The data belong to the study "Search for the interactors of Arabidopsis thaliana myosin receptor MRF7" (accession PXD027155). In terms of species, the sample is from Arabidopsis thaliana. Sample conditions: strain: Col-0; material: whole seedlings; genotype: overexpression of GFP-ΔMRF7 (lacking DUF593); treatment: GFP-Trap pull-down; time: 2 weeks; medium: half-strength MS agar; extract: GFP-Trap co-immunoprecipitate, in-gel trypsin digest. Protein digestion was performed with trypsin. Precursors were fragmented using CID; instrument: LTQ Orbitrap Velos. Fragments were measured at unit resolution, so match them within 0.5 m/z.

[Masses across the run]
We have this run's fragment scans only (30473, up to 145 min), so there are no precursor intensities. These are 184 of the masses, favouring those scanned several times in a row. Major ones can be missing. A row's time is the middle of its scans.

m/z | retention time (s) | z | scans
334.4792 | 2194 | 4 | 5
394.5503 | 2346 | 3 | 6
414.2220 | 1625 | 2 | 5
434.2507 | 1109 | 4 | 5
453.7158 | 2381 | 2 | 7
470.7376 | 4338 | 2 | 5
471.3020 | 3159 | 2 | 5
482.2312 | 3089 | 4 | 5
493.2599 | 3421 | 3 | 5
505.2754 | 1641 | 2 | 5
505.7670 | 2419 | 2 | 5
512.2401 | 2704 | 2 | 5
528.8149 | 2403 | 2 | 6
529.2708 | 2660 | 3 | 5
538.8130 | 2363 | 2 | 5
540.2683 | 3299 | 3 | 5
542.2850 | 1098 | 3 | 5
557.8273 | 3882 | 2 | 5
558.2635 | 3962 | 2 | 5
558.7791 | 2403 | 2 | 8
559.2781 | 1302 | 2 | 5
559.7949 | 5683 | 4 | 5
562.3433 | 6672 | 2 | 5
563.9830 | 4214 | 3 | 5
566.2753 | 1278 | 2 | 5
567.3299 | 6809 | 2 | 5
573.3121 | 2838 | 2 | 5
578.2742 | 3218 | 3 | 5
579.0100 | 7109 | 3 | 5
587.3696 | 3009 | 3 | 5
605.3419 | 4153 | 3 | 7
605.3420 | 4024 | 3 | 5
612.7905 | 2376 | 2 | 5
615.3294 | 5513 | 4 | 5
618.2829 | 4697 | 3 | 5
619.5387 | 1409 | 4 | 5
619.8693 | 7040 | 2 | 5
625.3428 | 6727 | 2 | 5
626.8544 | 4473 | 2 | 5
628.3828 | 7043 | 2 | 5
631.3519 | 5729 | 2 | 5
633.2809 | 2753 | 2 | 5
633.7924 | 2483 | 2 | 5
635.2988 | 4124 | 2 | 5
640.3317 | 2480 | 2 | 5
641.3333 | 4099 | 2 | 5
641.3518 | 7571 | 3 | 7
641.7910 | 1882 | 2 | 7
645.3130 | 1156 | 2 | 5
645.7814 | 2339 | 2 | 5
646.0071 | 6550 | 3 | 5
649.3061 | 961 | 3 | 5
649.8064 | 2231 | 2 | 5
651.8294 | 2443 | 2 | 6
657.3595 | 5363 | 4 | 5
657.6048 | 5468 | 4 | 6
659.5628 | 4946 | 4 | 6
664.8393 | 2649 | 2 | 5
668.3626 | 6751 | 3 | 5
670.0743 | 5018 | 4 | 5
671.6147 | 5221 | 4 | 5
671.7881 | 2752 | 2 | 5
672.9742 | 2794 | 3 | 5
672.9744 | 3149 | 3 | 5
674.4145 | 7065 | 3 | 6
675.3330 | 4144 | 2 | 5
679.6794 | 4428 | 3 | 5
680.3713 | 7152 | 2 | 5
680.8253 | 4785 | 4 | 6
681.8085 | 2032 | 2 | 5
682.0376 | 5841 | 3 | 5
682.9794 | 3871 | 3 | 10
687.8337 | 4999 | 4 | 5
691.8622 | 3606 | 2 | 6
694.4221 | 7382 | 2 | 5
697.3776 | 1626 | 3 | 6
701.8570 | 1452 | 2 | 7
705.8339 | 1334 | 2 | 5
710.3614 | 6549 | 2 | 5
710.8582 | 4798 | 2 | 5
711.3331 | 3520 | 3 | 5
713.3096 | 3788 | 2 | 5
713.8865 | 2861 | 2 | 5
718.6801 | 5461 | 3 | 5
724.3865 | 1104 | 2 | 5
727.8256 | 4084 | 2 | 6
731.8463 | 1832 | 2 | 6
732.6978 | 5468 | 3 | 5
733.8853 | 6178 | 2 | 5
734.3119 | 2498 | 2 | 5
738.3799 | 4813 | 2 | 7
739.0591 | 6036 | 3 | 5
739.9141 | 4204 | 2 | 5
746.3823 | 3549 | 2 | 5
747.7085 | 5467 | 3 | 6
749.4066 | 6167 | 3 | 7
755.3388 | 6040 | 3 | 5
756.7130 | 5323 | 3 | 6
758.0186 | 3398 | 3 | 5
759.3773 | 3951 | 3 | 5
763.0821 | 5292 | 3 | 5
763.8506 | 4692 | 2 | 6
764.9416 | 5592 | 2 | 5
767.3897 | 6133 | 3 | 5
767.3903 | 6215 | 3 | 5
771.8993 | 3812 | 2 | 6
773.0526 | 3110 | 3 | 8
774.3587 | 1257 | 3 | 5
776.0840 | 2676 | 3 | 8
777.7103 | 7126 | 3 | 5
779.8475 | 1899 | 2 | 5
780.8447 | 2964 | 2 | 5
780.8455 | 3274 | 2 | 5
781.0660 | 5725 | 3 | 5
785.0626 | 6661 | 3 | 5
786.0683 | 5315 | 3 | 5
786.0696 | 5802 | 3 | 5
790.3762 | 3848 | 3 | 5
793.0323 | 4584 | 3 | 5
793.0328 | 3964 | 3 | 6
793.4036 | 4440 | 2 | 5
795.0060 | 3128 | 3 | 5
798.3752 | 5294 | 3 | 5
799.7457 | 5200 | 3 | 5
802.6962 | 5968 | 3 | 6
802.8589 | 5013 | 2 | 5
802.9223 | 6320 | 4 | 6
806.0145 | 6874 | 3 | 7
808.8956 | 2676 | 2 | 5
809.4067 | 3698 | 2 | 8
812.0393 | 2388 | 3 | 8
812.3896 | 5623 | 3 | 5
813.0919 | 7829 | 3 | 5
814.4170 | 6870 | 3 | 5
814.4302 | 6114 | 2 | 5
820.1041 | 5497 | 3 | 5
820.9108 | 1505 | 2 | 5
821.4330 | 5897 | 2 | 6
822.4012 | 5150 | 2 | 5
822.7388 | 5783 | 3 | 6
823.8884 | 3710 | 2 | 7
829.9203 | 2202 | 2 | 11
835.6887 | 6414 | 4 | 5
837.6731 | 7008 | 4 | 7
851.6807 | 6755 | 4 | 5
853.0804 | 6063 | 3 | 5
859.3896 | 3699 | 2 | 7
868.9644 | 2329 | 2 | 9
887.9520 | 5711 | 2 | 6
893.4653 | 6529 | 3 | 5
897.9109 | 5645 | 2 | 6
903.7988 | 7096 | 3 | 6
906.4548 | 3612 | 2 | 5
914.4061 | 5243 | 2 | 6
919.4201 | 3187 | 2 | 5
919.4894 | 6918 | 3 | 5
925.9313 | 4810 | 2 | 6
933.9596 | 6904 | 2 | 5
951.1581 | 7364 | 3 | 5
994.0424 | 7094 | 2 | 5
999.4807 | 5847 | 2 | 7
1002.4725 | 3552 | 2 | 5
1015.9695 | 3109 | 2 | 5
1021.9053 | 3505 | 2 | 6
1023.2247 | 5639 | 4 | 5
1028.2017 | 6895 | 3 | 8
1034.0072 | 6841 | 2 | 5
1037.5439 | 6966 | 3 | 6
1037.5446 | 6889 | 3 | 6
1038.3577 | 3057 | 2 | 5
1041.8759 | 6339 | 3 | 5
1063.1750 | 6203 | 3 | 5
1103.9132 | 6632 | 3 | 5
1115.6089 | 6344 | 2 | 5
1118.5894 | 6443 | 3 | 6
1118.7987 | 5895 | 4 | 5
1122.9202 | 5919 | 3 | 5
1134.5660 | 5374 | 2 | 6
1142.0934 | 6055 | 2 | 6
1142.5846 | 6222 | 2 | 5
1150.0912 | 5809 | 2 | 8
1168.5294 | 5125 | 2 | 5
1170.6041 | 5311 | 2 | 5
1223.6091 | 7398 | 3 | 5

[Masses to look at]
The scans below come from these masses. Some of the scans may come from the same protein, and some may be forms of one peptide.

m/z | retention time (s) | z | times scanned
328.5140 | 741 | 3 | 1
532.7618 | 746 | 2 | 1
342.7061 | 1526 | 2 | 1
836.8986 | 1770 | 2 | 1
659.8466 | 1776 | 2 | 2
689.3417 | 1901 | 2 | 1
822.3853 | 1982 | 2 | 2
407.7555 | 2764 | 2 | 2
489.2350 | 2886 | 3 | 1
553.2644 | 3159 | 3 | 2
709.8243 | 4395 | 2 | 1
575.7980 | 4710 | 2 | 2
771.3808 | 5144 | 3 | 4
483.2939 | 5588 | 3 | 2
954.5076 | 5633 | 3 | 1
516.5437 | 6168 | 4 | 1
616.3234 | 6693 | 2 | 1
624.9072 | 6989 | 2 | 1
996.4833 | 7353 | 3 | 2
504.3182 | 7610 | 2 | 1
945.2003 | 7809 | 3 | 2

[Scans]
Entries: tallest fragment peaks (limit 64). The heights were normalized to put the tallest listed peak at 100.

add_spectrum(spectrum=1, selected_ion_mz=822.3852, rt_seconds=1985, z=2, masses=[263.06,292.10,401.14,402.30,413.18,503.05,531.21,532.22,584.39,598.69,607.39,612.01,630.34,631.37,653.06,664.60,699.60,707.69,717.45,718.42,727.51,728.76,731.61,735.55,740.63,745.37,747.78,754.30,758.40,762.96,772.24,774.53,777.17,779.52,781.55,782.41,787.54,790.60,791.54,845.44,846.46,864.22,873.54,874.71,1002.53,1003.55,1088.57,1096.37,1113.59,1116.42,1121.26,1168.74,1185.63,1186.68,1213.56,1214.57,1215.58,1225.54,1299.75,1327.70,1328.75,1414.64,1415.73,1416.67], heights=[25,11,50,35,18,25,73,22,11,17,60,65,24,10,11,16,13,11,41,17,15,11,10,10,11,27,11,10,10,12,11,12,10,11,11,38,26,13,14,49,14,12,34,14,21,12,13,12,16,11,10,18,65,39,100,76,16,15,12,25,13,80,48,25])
Peptide matches:
* TQSNPNEQS(+27.99)VELNR	likely, 80%
Matched peaks:
- b4-H2O, 413.18
- y4, 531.21
- y4 isotope, 532.22
- y10++, 607.39
- y5, 630.34
- y5 isotope, 631.37
- y11++, 664.60
- y6, 745.37
- b7-NH3, 754.30
- y7, 873.54
- y7 isotope, 874.71
- y8, 1002.53
- y8 isotope, 1003.55
- b10-NH3, 1096.37
- b10, 1113.59
- y9, 1116.42
- y10, 1213.56
- y10 isotope, 1214.57
- b11-NH3, 1225.54
- y11, 1327.70
- y11 isotope, 1328.75
- y12, 1414.64
- y12 isotope, 1415.73

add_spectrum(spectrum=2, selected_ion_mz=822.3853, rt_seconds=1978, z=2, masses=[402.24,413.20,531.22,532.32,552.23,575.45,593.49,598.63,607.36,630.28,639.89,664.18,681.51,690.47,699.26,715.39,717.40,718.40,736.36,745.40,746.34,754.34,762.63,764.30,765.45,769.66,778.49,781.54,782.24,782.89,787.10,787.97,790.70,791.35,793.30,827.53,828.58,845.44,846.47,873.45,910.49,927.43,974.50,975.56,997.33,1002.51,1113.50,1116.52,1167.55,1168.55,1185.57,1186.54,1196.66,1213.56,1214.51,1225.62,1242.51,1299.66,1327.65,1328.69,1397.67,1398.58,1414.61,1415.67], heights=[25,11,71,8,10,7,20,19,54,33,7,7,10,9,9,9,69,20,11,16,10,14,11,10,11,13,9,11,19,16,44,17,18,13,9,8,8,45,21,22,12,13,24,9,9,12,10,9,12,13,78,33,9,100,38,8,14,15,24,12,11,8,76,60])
Peptide matches: none found

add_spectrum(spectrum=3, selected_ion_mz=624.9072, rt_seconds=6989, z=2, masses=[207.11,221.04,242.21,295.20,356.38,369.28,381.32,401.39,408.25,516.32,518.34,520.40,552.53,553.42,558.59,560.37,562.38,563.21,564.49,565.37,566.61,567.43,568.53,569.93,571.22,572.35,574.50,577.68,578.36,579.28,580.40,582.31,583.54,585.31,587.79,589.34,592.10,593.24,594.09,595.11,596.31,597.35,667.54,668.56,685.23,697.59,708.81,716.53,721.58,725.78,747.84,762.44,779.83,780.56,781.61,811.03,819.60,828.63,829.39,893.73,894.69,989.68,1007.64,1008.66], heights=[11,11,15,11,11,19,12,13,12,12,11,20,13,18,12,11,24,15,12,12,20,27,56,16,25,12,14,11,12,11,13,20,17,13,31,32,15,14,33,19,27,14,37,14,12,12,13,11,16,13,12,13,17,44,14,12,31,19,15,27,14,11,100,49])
Peptide matches:
* LKNLLFFLLK	near certain, 99%
Matched peaks:
- b2, 242.21
- b3, 356.38
- y4, 520.40
- b5-H2O, 564.49
- y9++, 568.53
- b5, 582.31
- y5, 667.54
- y5 isotope, 668.56
- y6, 780.56
- y6 isotope, 781.61
- y7, 893.73
- y7 isotope, 894.69
- b8, 989.68
- y8, 1007.64
- y8 isotope, 1008.66

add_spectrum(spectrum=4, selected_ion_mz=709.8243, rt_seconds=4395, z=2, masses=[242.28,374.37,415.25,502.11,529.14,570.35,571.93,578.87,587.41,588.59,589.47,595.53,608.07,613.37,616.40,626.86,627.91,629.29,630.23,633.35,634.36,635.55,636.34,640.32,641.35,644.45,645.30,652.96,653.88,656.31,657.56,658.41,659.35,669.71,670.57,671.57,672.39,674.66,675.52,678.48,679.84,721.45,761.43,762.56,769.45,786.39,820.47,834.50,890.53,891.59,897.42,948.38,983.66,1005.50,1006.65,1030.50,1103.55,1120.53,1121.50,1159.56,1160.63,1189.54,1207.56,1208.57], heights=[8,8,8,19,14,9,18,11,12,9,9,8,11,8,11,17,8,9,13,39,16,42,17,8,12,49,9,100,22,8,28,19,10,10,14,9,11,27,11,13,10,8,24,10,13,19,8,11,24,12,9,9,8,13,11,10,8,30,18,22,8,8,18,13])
Peptide matches:
* NPSDDEKPFEQL	near certain, 99%
Matched peaks:
- y2-H2O, 242.28
- b5, 529.14
- a6, 630.23
- y5, 633.35
- y5 isotope, 634.36
- b6-H2O, 640.32
- b11++, 644.45
- y11++, 652.96
- y6, 761.43
- y6 isotope, 762.56
- b7, 786.39
- y7, 890.53
- y7 isotope, 891.59
- y8, 1005.50
- y8 isotope, 1006.65
- b9, 1030.50
- y9-NH3, 1103.55
- y9, 1120.53
- y9 isotope, 1121.50
- b10, 1159.56
- b10 isotope, 1160.63
- y10-H2O, 1189.54
- y10, 1207.56
- y10 isotope, 1208.57

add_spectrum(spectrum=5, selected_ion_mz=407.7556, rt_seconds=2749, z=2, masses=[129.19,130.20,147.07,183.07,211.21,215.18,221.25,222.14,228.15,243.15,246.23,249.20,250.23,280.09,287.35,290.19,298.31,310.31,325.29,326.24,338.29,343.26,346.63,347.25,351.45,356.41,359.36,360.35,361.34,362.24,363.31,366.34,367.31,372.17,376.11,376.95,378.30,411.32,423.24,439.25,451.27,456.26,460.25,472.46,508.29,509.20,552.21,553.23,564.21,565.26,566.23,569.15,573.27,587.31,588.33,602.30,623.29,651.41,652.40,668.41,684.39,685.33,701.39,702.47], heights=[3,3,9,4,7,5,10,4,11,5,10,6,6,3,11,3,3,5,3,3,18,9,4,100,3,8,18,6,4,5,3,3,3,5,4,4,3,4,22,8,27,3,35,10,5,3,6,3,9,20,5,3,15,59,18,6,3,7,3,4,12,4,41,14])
Peptide matches:
* LNDLLVK	very likely, 90%
Matched peaks:
- y1, 147.07
- b2-NH3, 211.21
- b2, 228.15
- y2, 246.23
- b3-H2O, 325.29
- b3-NH3, 326.24
- b3, 343.26
- y3, 359.36
- y3 isotope, 360.35
- b4-NH3, 439.25
- b4, 456.26
- y4, 472.46
- y5, 587.31
- y5 isotope, 588.33
- b6-NH3, 651.41
- b6-NH3 isotope, 652.40
- b6, 668.41
- y6-NH3, 684.39
- y6-NH3 isotope, 685.33
- y6, 701.39
- y6 isotope, 702.47

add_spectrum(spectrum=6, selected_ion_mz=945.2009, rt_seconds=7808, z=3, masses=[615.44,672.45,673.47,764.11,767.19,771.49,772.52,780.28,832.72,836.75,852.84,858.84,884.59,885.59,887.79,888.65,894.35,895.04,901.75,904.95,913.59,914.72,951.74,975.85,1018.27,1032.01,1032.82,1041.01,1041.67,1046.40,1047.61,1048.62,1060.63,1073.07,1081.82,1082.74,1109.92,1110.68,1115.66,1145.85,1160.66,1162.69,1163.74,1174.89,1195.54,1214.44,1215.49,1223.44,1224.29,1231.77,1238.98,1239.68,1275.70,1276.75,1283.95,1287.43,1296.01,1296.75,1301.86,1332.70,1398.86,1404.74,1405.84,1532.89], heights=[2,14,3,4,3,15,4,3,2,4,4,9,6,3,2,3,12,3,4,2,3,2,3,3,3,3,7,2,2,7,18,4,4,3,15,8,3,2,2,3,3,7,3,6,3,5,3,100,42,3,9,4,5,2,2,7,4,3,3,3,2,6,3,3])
Peptide matches:
* FLKPSVAGFLLQKELDYLVGAVSNPK	near certain, 99%
Matched peaks:
- y6, 615.44
- y7 or b6, 672.45
- y8, 771.49
- y9, 884.59
- y9 isotope, 885.59
- b16++, 894.35
- y10, 1047.61
- y10 isotope, 1048.62
- b10, 1060.63
- y20++ or b19++, 1081.82
- y11, 1162.69
- y11 isotope, 1163.74
- y23++, 1223.44
- b23++, 1238.98
- y12, 1275.70
- y12 isotope, 1276.75
- b12, 1301.86
- y13, 1404.74
- y13 isotope, 1405.84
- y14, 1532.89

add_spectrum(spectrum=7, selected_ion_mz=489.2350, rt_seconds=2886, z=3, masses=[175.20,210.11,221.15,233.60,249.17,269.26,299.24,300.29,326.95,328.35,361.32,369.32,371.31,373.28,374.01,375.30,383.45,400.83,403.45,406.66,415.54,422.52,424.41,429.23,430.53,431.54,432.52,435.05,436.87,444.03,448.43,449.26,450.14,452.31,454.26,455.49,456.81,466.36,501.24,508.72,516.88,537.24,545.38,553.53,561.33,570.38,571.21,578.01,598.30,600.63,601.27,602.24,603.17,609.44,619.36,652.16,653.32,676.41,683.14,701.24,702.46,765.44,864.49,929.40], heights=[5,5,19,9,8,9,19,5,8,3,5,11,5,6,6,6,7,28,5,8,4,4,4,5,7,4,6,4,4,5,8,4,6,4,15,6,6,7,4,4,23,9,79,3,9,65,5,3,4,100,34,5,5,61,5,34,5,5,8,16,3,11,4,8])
Peptide matches:
* YYC(+71.04)TVIDAPGHR	likely, 75%
Matched peaks:
- y1, 175.20
- y4++, 233.60
- y5++, 269.26
- a2, 299.24
- b2 or y6++, 326.95
- y3, 369.32
- y5, 537.24
- y10-H2O++, 561.33
- y10++, 570.38
- y6 or y11++, 652.16
- b5, 701.24
- y7, 765.44
- y8, 864.49
- b7, 929.40

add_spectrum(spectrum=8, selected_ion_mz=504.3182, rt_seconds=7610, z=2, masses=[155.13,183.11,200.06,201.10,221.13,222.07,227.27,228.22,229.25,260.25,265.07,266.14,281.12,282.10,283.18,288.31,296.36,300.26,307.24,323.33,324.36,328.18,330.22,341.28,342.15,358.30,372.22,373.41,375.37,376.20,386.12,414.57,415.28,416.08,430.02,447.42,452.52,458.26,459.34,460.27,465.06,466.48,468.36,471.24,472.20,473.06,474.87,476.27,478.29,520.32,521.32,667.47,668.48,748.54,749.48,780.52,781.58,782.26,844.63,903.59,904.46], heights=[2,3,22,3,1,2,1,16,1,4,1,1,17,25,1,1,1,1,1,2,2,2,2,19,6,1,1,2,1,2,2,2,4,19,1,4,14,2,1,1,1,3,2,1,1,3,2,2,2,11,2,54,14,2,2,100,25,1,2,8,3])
Relative to scan 3, the neutral mass is about 241.18 Da lighter. Recurring here: that scan's y4, y5 and y6. Shifted by that mass: scan 3's b5 to 341.28 (b3 here).
Peptide matches:
* NLLFFLLK	near certain, 99%
Matched peaks:
- a2, 200.06
- b2, 228.22
- y2, 260.25
- b3-NH3, 324.36
- b3, 341.28
- y7++, 447.42
- y4, 520.32
- y4 isotope, 521.32
- y5, 667.47
- y5 isotope, 668.48
- y6, 780.52
- y6 isotope, 781.58

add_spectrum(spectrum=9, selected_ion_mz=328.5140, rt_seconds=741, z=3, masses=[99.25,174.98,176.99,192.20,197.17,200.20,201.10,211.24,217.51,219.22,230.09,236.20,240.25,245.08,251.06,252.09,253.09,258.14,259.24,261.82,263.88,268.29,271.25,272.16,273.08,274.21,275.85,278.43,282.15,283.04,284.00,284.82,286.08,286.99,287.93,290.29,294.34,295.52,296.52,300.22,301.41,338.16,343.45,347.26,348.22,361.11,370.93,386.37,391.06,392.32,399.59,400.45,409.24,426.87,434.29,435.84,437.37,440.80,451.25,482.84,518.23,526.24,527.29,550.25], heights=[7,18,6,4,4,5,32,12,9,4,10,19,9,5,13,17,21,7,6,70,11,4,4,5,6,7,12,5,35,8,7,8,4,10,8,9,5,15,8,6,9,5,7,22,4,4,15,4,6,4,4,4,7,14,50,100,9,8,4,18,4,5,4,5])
Peptide matches:
* LSHVISGDR	near certain, 99%
Matched peaks:
- y1, 174.98
- b2, 201.10
- b5++, 275.85
- y2, 290.29
- b3, 338.16
- y3, 347.26
- y4, 434.29
- y8++, 435.84
- b4, 437.37

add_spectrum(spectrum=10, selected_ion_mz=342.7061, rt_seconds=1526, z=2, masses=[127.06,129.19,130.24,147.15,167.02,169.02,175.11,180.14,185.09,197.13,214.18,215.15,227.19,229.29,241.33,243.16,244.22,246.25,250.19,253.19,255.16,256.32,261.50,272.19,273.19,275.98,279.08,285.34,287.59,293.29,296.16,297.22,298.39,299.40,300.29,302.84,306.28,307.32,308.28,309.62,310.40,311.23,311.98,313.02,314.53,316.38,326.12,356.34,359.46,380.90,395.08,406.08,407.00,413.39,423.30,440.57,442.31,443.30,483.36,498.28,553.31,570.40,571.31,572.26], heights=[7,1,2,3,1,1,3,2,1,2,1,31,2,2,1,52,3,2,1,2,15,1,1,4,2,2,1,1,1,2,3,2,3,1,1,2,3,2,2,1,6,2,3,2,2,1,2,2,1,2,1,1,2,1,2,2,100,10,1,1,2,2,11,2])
Peptide matches:
* KNLGPGV	toss-up, 60%
Matched peaks:
- y2, 175.11
- a2, 215.15
- b2, 243.16
- y3-NH3, 255.16
- y3, 272.19
- y5, 442.31
- y5 isotope, 443.30

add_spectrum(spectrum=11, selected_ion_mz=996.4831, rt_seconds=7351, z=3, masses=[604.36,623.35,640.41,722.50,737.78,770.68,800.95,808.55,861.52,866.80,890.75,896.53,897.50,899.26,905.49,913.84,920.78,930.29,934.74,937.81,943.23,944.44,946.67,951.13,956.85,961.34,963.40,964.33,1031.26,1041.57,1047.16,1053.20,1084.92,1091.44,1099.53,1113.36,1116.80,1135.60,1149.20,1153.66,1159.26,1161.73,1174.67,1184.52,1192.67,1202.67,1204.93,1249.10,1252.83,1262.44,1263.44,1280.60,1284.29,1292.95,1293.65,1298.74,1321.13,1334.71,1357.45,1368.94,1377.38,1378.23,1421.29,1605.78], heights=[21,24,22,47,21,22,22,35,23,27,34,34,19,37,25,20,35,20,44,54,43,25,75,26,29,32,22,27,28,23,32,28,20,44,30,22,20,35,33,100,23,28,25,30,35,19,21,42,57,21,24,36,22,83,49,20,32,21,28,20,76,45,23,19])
Peptide matches: none found

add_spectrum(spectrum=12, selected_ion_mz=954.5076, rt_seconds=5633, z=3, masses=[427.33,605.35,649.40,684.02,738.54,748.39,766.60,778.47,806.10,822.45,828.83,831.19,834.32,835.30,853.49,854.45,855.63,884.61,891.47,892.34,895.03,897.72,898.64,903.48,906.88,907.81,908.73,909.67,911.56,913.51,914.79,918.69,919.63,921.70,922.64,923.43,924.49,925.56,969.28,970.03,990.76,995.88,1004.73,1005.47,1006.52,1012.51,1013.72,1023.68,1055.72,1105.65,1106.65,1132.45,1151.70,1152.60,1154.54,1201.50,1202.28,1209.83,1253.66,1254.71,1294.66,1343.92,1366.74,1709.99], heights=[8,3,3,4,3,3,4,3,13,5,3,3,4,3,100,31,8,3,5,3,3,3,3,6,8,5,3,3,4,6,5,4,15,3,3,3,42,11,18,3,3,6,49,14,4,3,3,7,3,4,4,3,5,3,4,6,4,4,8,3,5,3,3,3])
Peptide matches:
* AAVAYEPNKPLVIEDVQ(+0.98)VAPPQAGEVR	very likely, 85%
* AAVAYEPNKPLVIEDVQVAPPQAGEVR isolated at M+1	long shot, 10%
The 1 Da shift has two readings: isotope or deamidation.
Matched peaks (first sequence):
- y8++, 427.33
- b6, 605.35
- b15++, 806.10
- y8, 853.49
- b17++, 919.63
- y9, 924.49
- y9 isotope, 925.56
- b18++, 969.28
- b19++, 1004.73
- b11, 1154.54
- b12, 1253.66
- b12 isotope, 1254.71
- b25++, 1294.66
- b16, 1709.99

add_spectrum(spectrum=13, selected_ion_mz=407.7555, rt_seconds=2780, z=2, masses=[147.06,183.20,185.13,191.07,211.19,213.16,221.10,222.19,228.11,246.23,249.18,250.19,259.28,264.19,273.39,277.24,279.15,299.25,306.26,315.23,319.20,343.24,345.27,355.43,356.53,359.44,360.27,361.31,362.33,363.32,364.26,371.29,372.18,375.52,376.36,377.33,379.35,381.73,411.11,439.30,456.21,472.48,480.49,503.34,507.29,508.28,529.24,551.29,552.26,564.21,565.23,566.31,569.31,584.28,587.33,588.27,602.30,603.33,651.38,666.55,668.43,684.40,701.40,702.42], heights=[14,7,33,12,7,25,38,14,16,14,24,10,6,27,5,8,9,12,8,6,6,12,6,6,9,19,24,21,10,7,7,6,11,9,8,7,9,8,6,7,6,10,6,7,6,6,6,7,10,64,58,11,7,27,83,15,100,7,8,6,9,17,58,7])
The same precursor as scan 5. The peaks in common include scan 5's b3, b4, b6, y1, y2, y4, y5 and y6.
Peptide matches:
* LNDLLVK	very likely, 90%
Matched peaks:
- y1, 147.06
- b2-NH3, 211.19
- b2, 228.11
- y2, 246.23
- a3, 315.23
- b3, 343.24
- b4, 456.21
- y4, 472.48
- b5-H2O, 551.29
- b5-NH3, 552.26
- y5, 587.33
- y5 isotope, 588.27
- b6-NH3, 651.38
- b6, 668.43
- y6-NH3, 684.40
- y6, 701.40
- y6 isotope, 702.42

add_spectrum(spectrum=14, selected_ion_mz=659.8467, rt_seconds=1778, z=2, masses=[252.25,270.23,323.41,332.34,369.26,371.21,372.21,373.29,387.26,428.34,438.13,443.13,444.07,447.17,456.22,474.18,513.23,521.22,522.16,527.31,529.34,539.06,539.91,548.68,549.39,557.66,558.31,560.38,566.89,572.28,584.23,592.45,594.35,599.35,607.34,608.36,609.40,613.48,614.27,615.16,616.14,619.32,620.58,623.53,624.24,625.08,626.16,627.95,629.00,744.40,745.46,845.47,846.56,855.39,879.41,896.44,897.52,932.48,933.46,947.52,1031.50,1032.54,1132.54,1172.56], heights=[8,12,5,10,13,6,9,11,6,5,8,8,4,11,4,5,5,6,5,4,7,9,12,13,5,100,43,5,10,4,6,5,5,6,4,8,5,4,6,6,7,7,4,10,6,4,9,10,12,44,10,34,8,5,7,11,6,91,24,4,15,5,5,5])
Peptide matches:
* VSTVSTSPIDGQK	near certain, 98%
Matched peaks:
- b3-H2O, 270.23
- y3, 332.34
- b4-H2O, 369.26
- b4, 387.26
- y4, 447.17
- b5-H2O, 456.22
- b5, 474.18
- y5, 560.38
- y11++, 566.89
- y7, 744.40
- y7 isotope, 745.46
- y8, 845.47
- y8 isotope, 846.56
- y9, 932.48
- y9 isotope, 933.46
- y10, 1031.50
- y10 isotope, 1032.54
- y11, 1132.54
- b12, 1172.56

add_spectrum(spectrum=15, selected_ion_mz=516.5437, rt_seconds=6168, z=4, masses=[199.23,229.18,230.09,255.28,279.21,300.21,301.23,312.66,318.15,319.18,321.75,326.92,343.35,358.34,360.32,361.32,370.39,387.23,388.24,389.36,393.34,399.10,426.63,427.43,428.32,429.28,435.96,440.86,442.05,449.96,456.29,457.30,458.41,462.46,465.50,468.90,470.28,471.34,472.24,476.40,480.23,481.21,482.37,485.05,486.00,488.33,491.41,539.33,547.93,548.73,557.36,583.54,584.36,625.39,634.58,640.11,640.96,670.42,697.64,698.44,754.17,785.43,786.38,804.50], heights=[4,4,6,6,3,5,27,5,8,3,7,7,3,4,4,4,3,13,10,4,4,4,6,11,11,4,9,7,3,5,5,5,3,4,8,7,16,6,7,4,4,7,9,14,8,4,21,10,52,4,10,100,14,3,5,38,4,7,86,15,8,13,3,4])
Peptide matches:
* ERGITIDIALWK(+42.05)FETTK	very likely, 85%
Matched peaks:
- a4, 428.32
- b4, 456.29
- y11+++, 465.50
- y7++, 491.41
- y8++, 547.93
- b5, 557.36
- y9++, 583.54
- y5, 625.39
- y10++, 640.11
- b6, 670.42
- y11++, 697.64
- y12++, 754.17
- b7, 785.43
- b7 isotope, 786.38
- y13++, 804.50

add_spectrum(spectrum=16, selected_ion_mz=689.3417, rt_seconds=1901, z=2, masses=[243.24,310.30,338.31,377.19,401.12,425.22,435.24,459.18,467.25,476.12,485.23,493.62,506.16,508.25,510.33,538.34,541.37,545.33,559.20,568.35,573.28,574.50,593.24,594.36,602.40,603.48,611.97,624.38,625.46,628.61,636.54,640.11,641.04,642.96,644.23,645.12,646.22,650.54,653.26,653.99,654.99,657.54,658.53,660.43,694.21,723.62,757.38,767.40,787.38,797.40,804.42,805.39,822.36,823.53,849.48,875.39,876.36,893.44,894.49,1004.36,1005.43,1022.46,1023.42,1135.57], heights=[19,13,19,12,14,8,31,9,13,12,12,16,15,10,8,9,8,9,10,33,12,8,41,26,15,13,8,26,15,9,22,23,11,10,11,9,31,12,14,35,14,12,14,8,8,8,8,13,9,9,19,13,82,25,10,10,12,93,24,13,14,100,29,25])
Peptide matches:
* ELIEAQTSETEK	near certain, 99%
Matched peaks:
- b2, 243.24
- y3, 377.19
- b4-H2O, 467.25
- b4, 485.23
- y4, 506.16
- b5-H2O, 538.34
- y10++, 568.35
- y5, 593.24
- y6, 694.21
- a7, 757.38
- b7-H2O, 767.40
- y7-H2O, 804.42
- y7, 822.36
- y7 isotope, 823.53
- y8-H2O, 875.39
- y8-NH3, 876.36
- y8, 893.44
- y8 isotope, 894.49
- y9-NH3, 1005.43
- y9, 1022.46
- y9 isotope, 1023.42
- y10, 1135.57

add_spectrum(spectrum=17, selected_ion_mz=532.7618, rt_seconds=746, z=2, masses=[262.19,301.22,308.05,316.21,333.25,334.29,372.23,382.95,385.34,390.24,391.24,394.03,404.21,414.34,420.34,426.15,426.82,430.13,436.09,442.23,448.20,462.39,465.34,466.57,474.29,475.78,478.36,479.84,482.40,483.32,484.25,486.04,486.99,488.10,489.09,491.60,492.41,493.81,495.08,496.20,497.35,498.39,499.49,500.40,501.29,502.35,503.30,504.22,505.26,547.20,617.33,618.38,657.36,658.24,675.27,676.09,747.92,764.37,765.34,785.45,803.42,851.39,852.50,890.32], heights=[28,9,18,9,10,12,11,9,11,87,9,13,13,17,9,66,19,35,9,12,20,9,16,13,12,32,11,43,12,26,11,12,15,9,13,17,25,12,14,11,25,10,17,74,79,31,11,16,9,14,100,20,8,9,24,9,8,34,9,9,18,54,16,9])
Peptide matches:
* GGVSM(+15.99)VQGASR	near certain, 99%
Matched peaks:
- y2, 262.19
- b4, 301.22
- y3-NH3, 316.21
- y3, 333.25
- y4-H2O, 372.23
- y4, 390.24
- y4 isotope, 391.24
- y8++, 426.15
- b5-H2O, 430.13
- b5, 448.20
- y9++, 475.78
- y5-NH3, 501.29
- y5-NH3 isotope, 502.35
- y10++, 504.22
- b6, 547.20
- y6, 617.33
- y6 isotope, 618.38
- b7-NH3, 658.24
- b7, 675.27
- b7 isotope, 676.09
- y7, 764.37
- y7 isotope, 765.34
- b9, 803.42
- y8, 851.39
- y8 isotope, 852.50
- b10, 890.32

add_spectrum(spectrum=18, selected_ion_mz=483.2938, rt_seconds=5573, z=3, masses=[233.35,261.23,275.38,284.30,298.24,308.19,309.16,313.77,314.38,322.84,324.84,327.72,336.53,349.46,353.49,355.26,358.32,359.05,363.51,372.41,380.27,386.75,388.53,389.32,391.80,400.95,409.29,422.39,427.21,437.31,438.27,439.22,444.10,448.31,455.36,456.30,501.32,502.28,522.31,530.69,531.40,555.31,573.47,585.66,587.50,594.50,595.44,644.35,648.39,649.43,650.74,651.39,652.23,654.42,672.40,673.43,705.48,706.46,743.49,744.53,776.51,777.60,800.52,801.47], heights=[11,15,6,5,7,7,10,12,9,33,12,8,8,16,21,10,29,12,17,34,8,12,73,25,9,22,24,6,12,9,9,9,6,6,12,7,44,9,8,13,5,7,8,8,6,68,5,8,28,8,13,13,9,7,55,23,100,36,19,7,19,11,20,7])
Peptide matches:
* FLKPSVAGFLLQK	near certain, 99%
Matched peaks:
- b2, 261.23
- y6++, 353.49
- b7++, 372.41
- y7++ or y3, 388.53
- b8++, 400.95
- y8++, 438.27
- y4, 501.32
- y4 isotope, 502.28
- y10++ or b10++, 530.69
- b5-H2O, 555.31
- b5, 573.47
- b11++, 587.50
- y11++, 594.50
- y5, 648.39
- y5 isotope, 649.43
- b12++ or y12++, 651.39
- b6-H2O, 654.42
- b6, 672.40
- b6 isotope, 673.43
- y6, 705.48
- y6 isotope, 706.46
- b7, 743.49
- b7 isotope, 744.53
- y7, 776.51
- y7 isotope, 777.60
- b8, 800.52
- b8 isotope, 801.47

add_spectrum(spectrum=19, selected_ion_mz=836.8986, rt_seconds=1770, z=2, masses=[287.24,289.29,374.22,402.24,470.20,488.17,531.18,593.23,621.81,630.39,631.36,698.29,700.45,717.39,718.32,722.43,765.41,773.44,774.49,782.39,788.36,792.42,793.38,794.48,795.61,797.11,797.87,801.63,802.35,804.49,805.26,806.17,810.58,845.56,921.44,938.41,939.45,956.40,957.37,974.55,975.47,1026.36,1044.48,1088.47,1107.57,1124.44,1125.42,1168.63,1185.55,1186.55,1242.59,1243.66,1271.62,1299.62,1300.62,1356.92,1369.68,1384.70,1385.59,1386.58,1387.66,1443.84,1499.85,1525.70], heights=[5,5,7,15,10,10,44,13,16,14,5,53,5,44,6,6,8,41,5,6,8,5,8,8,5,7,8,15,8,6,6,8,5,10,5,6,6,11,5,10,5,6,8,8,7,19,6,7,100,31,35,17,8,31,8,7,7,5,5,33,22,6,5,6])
Peptide matches:
* (+57.02)-TQSNPNEQSVELNR	toss-up, 60%
Matched peaks:
- b2, 287.24
- y2, 289.29
- b3, 374.22
- y3, 402.24
- b4-H2O, 470.20
- b4, 488.17
- y4, 531.18
- y10++, 593.23
- y5, 630.39
- y5 isotope, 631.36
- y6-NH3, 700.45
- y6, 717.39
- y6 isotope, 718.32
- y7, 845.56
- b8-H2O, 938.41
- b8-NH3, 939.45
- b8, 956.40
- y8, 974.55
- y8 isotope, 975.47
- b9-NH3, 1026.36
- y9, 1088.47
- b10-H2O, 1124.44
- y10-NH3, 1168.63
- y10, 1185.55
- y10 isotope, 1186.55
- b11, 1271.62
- y11, 1299.62
- y11 isotope, 1300.62
- y12-NH3, 1369.68
- b12, 1384.70
- b12 isotope, 1385.59
- y12, 1386.58
- y12 isotope, 1387.66

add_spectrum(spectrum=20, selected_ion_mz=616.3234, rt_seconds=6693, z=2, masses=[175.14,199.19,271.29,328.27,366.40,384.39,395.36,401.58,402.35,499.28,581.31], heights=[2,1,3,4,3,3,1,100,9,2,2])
Peptide matches: unidentified

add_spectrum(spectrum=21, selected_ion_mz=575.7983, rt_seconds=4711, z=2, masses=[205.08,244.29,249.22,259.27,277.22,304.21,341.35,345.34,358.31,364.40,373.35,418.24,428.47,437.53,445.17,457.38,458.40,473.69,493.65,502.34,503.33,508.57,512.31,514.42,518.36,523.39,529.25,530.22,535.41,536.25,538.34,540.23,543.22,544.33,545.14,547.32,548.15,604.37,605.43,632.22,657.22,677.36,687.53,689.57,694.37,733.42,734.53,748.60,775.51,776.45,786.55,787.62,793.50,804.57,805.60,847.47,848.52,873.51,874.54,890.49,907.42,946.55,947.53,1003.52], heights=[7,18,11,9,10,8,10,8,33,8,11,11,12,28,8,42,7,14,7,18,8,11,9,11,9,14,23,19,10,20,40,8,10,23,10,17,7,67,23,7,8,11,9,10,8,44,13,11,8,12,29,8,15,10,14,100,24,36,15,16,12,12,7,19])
Peptide matches:
* FGVNEFVNPK	near certain, 99%
Matched peaks:
- b2, 205.08
- y2, 244.29
- b3, 304.21
- y3, 358.31
- b4, 418.24
- y4, 457.38
- y4 isotope, 458.40
- y9++, 502.34
- b5-H2O, 529.25
- b5, 547.32
- b5 isotope, 548.15
- y5, 604.37
- y5 isotope, 605.43
- b6-NH3, 677.36
- b6, 694.37
- y6, 733.42
- y6 isotope, 734.53
- b7-H2O, 775.51
- b7-NH3, 776.45
- b7, 793.50
- y7, 847.47
- y7 isotope, 848.52
- b8-NH3, 890.49
- b8, 907.42
- y8, 946.55
- y8 isotope, 947.53
- y9, 1003.52

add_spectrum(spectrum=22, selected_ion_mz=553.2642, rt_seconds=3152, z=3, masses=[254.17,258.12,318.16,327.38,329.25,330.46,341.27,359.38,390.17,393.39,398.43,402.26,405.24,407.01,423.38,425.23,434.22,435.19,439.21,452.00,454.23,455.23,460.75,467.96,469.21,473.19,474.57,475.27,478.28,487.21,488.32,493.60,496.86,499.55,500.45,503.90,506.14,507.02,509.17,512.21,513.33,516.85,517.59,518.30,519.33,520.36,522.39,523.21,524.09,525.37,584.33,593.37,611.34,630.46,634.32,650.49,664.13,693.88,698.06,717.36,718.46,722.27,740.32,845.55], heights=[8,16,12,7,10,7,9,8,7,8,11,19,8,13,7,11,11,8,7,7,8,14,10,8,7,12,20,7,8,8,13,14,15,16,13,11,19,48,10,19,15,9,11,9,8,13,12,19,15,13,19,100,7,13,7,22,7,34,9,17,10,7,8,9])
Peptide matches:
* (+42.01)-TQSNPNEQSVELNR	near certain, 99%
Matched peaks:
- b2-H2O, 254.17
- y3, 402.26
- y7++, 423.38
- b4-H2O, 455.23
- b4, 473.19
- y10++, 593.37
- y5, 630.46
- y11++, 650.49
- y12++, 693.88
- y6, 717.36
- y6 isotope, 718.46
- y7, 845.55

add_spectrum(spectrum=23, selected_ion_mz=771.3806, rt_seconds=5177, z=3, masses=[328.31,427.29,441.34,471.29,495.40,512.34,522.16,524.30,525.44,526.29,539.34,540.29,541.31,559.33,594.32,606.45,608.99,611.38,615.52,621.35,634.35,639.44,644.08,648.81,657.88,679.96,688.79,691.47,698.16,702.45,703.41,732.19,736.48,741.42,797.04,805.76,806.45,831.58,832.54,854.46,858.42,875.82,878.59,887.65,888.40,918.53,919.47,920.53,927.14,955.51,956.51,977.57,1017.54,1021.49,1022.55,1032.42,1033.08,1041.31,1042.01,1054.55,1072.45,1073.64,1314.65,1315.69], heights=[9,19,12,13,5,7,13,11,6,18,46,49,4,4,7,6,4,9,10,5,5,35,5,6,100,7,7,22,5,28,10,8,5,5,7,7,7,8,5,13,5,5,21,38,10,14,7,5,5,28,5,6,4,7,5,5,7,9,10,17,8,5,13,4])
Peptide matches:
* MTPTKPM(+31.99)VVETFSEYPPLGR	long shot, 35%
Matched peaks:
- y3-NH3, 328.31
- y5, 539.34
- b5, 559.33
- b11-H2O++, 615.52
- b6-NH3 or y11-H2O++, 639.44
- y6, 702.45
- y6 isotope, 703.41
- b13++, 741.42
- y7, 831.58
- y7 isotope, 832.54
- b15-H2O++, 878.59
- b15++, 887.65
- y8 or b8, 918.53
- b9, 1017.54
- b18++, 1041.31

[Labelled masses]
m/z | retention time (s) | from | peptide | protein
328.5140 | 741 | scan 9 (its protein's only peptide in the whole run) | LSHVISGDR | HEXO3 (rests on one peptide)
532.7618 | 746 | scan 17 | GGVSM(+15.99)VQGASR | NAD(P)-binding Rossmann-fold superfamily protein (A0A1P8B7H4)
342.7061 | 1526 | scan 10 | KNLGPGV (uncertain) | AATP1 (or a close relative), if the peptide is right
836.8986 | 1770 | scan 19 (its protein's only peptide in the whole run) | (+57.02)-TQSNPNEQSVELNR (uncertain) | psbL, if the peptide is right (rests on one peptide)
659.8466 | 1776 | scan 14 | VSTVSTSPIDGQK | At1g23190
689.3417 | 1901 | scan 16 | ELIEAQTSETEK | AT2G24420 protein (Q9ZQ26)
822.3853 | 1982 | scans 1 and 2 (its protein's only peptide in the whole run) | TQSNPNEQS(+27.99)VELNR (uncertain) | psbL, if the peptide is right (rests on one peptide)
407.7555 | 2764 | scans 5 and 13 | LNDLLVK | -
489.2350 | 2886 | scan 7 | YYC(+71.04)TVIDAPGHR (uncertain) | A1, if the peptide is right
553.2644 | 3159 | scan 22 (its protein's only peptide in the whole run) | (+42.01)-TQSNPNEQSVELNR | psbL (rests on one peptide)
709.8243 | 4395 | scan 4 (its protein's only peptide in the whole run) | NPSDDEKPFEQL | COPT6 (rests on one peptide)
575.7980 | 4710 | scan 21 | FGVNEFVNPK | ADH2
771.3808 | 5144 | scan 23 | MTPTKPM(+31.99)VVETFSEYPPLGR (only a guess) | A1, if the peptide is right
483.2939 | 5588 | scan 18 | FLKPSVAGFLLQK | PGK1 (or a close relative)
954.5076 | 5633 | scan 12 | AAVAYEPNKPLVIEDVQ(+0.98)VAPPQAGEVR | ADH2
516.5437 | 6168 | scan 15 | ERGITIDIALWK(+42.05)FETTK | A1
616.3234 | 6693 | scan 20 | unassigned | -
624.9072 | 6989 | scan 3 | LKNLLFFLLK | CYP74A
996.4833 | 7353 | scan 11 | unassigned | -
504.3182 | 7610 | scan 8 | NLLFFLLK | CYP74A
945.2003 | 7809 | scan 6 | FLKPSVAGFLLQKELDYLVGAVSNPK | PGK1 (or a close relative)

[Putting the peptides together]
- Scans 3 and 8: 2 peptides of Allene oxide synthase, chloroplastic (CYP74A, Q96242). These scans cover residues 167-176 of its 518 residues.
- Scans 6 and 18: 2 peptides of Phosphoglycerate kinase 1, chloroplastic (PGK1, Q9LD57). These scans cover residues 241-266 of its 481 residues. Each could also come from a close relative.
- Scans 12 and 21: 2 peptides of Alcohol dehydrogenase class-3 (ADH2, Q96533). These scans cover residues 12-38 and 238-247 of its 379 residues.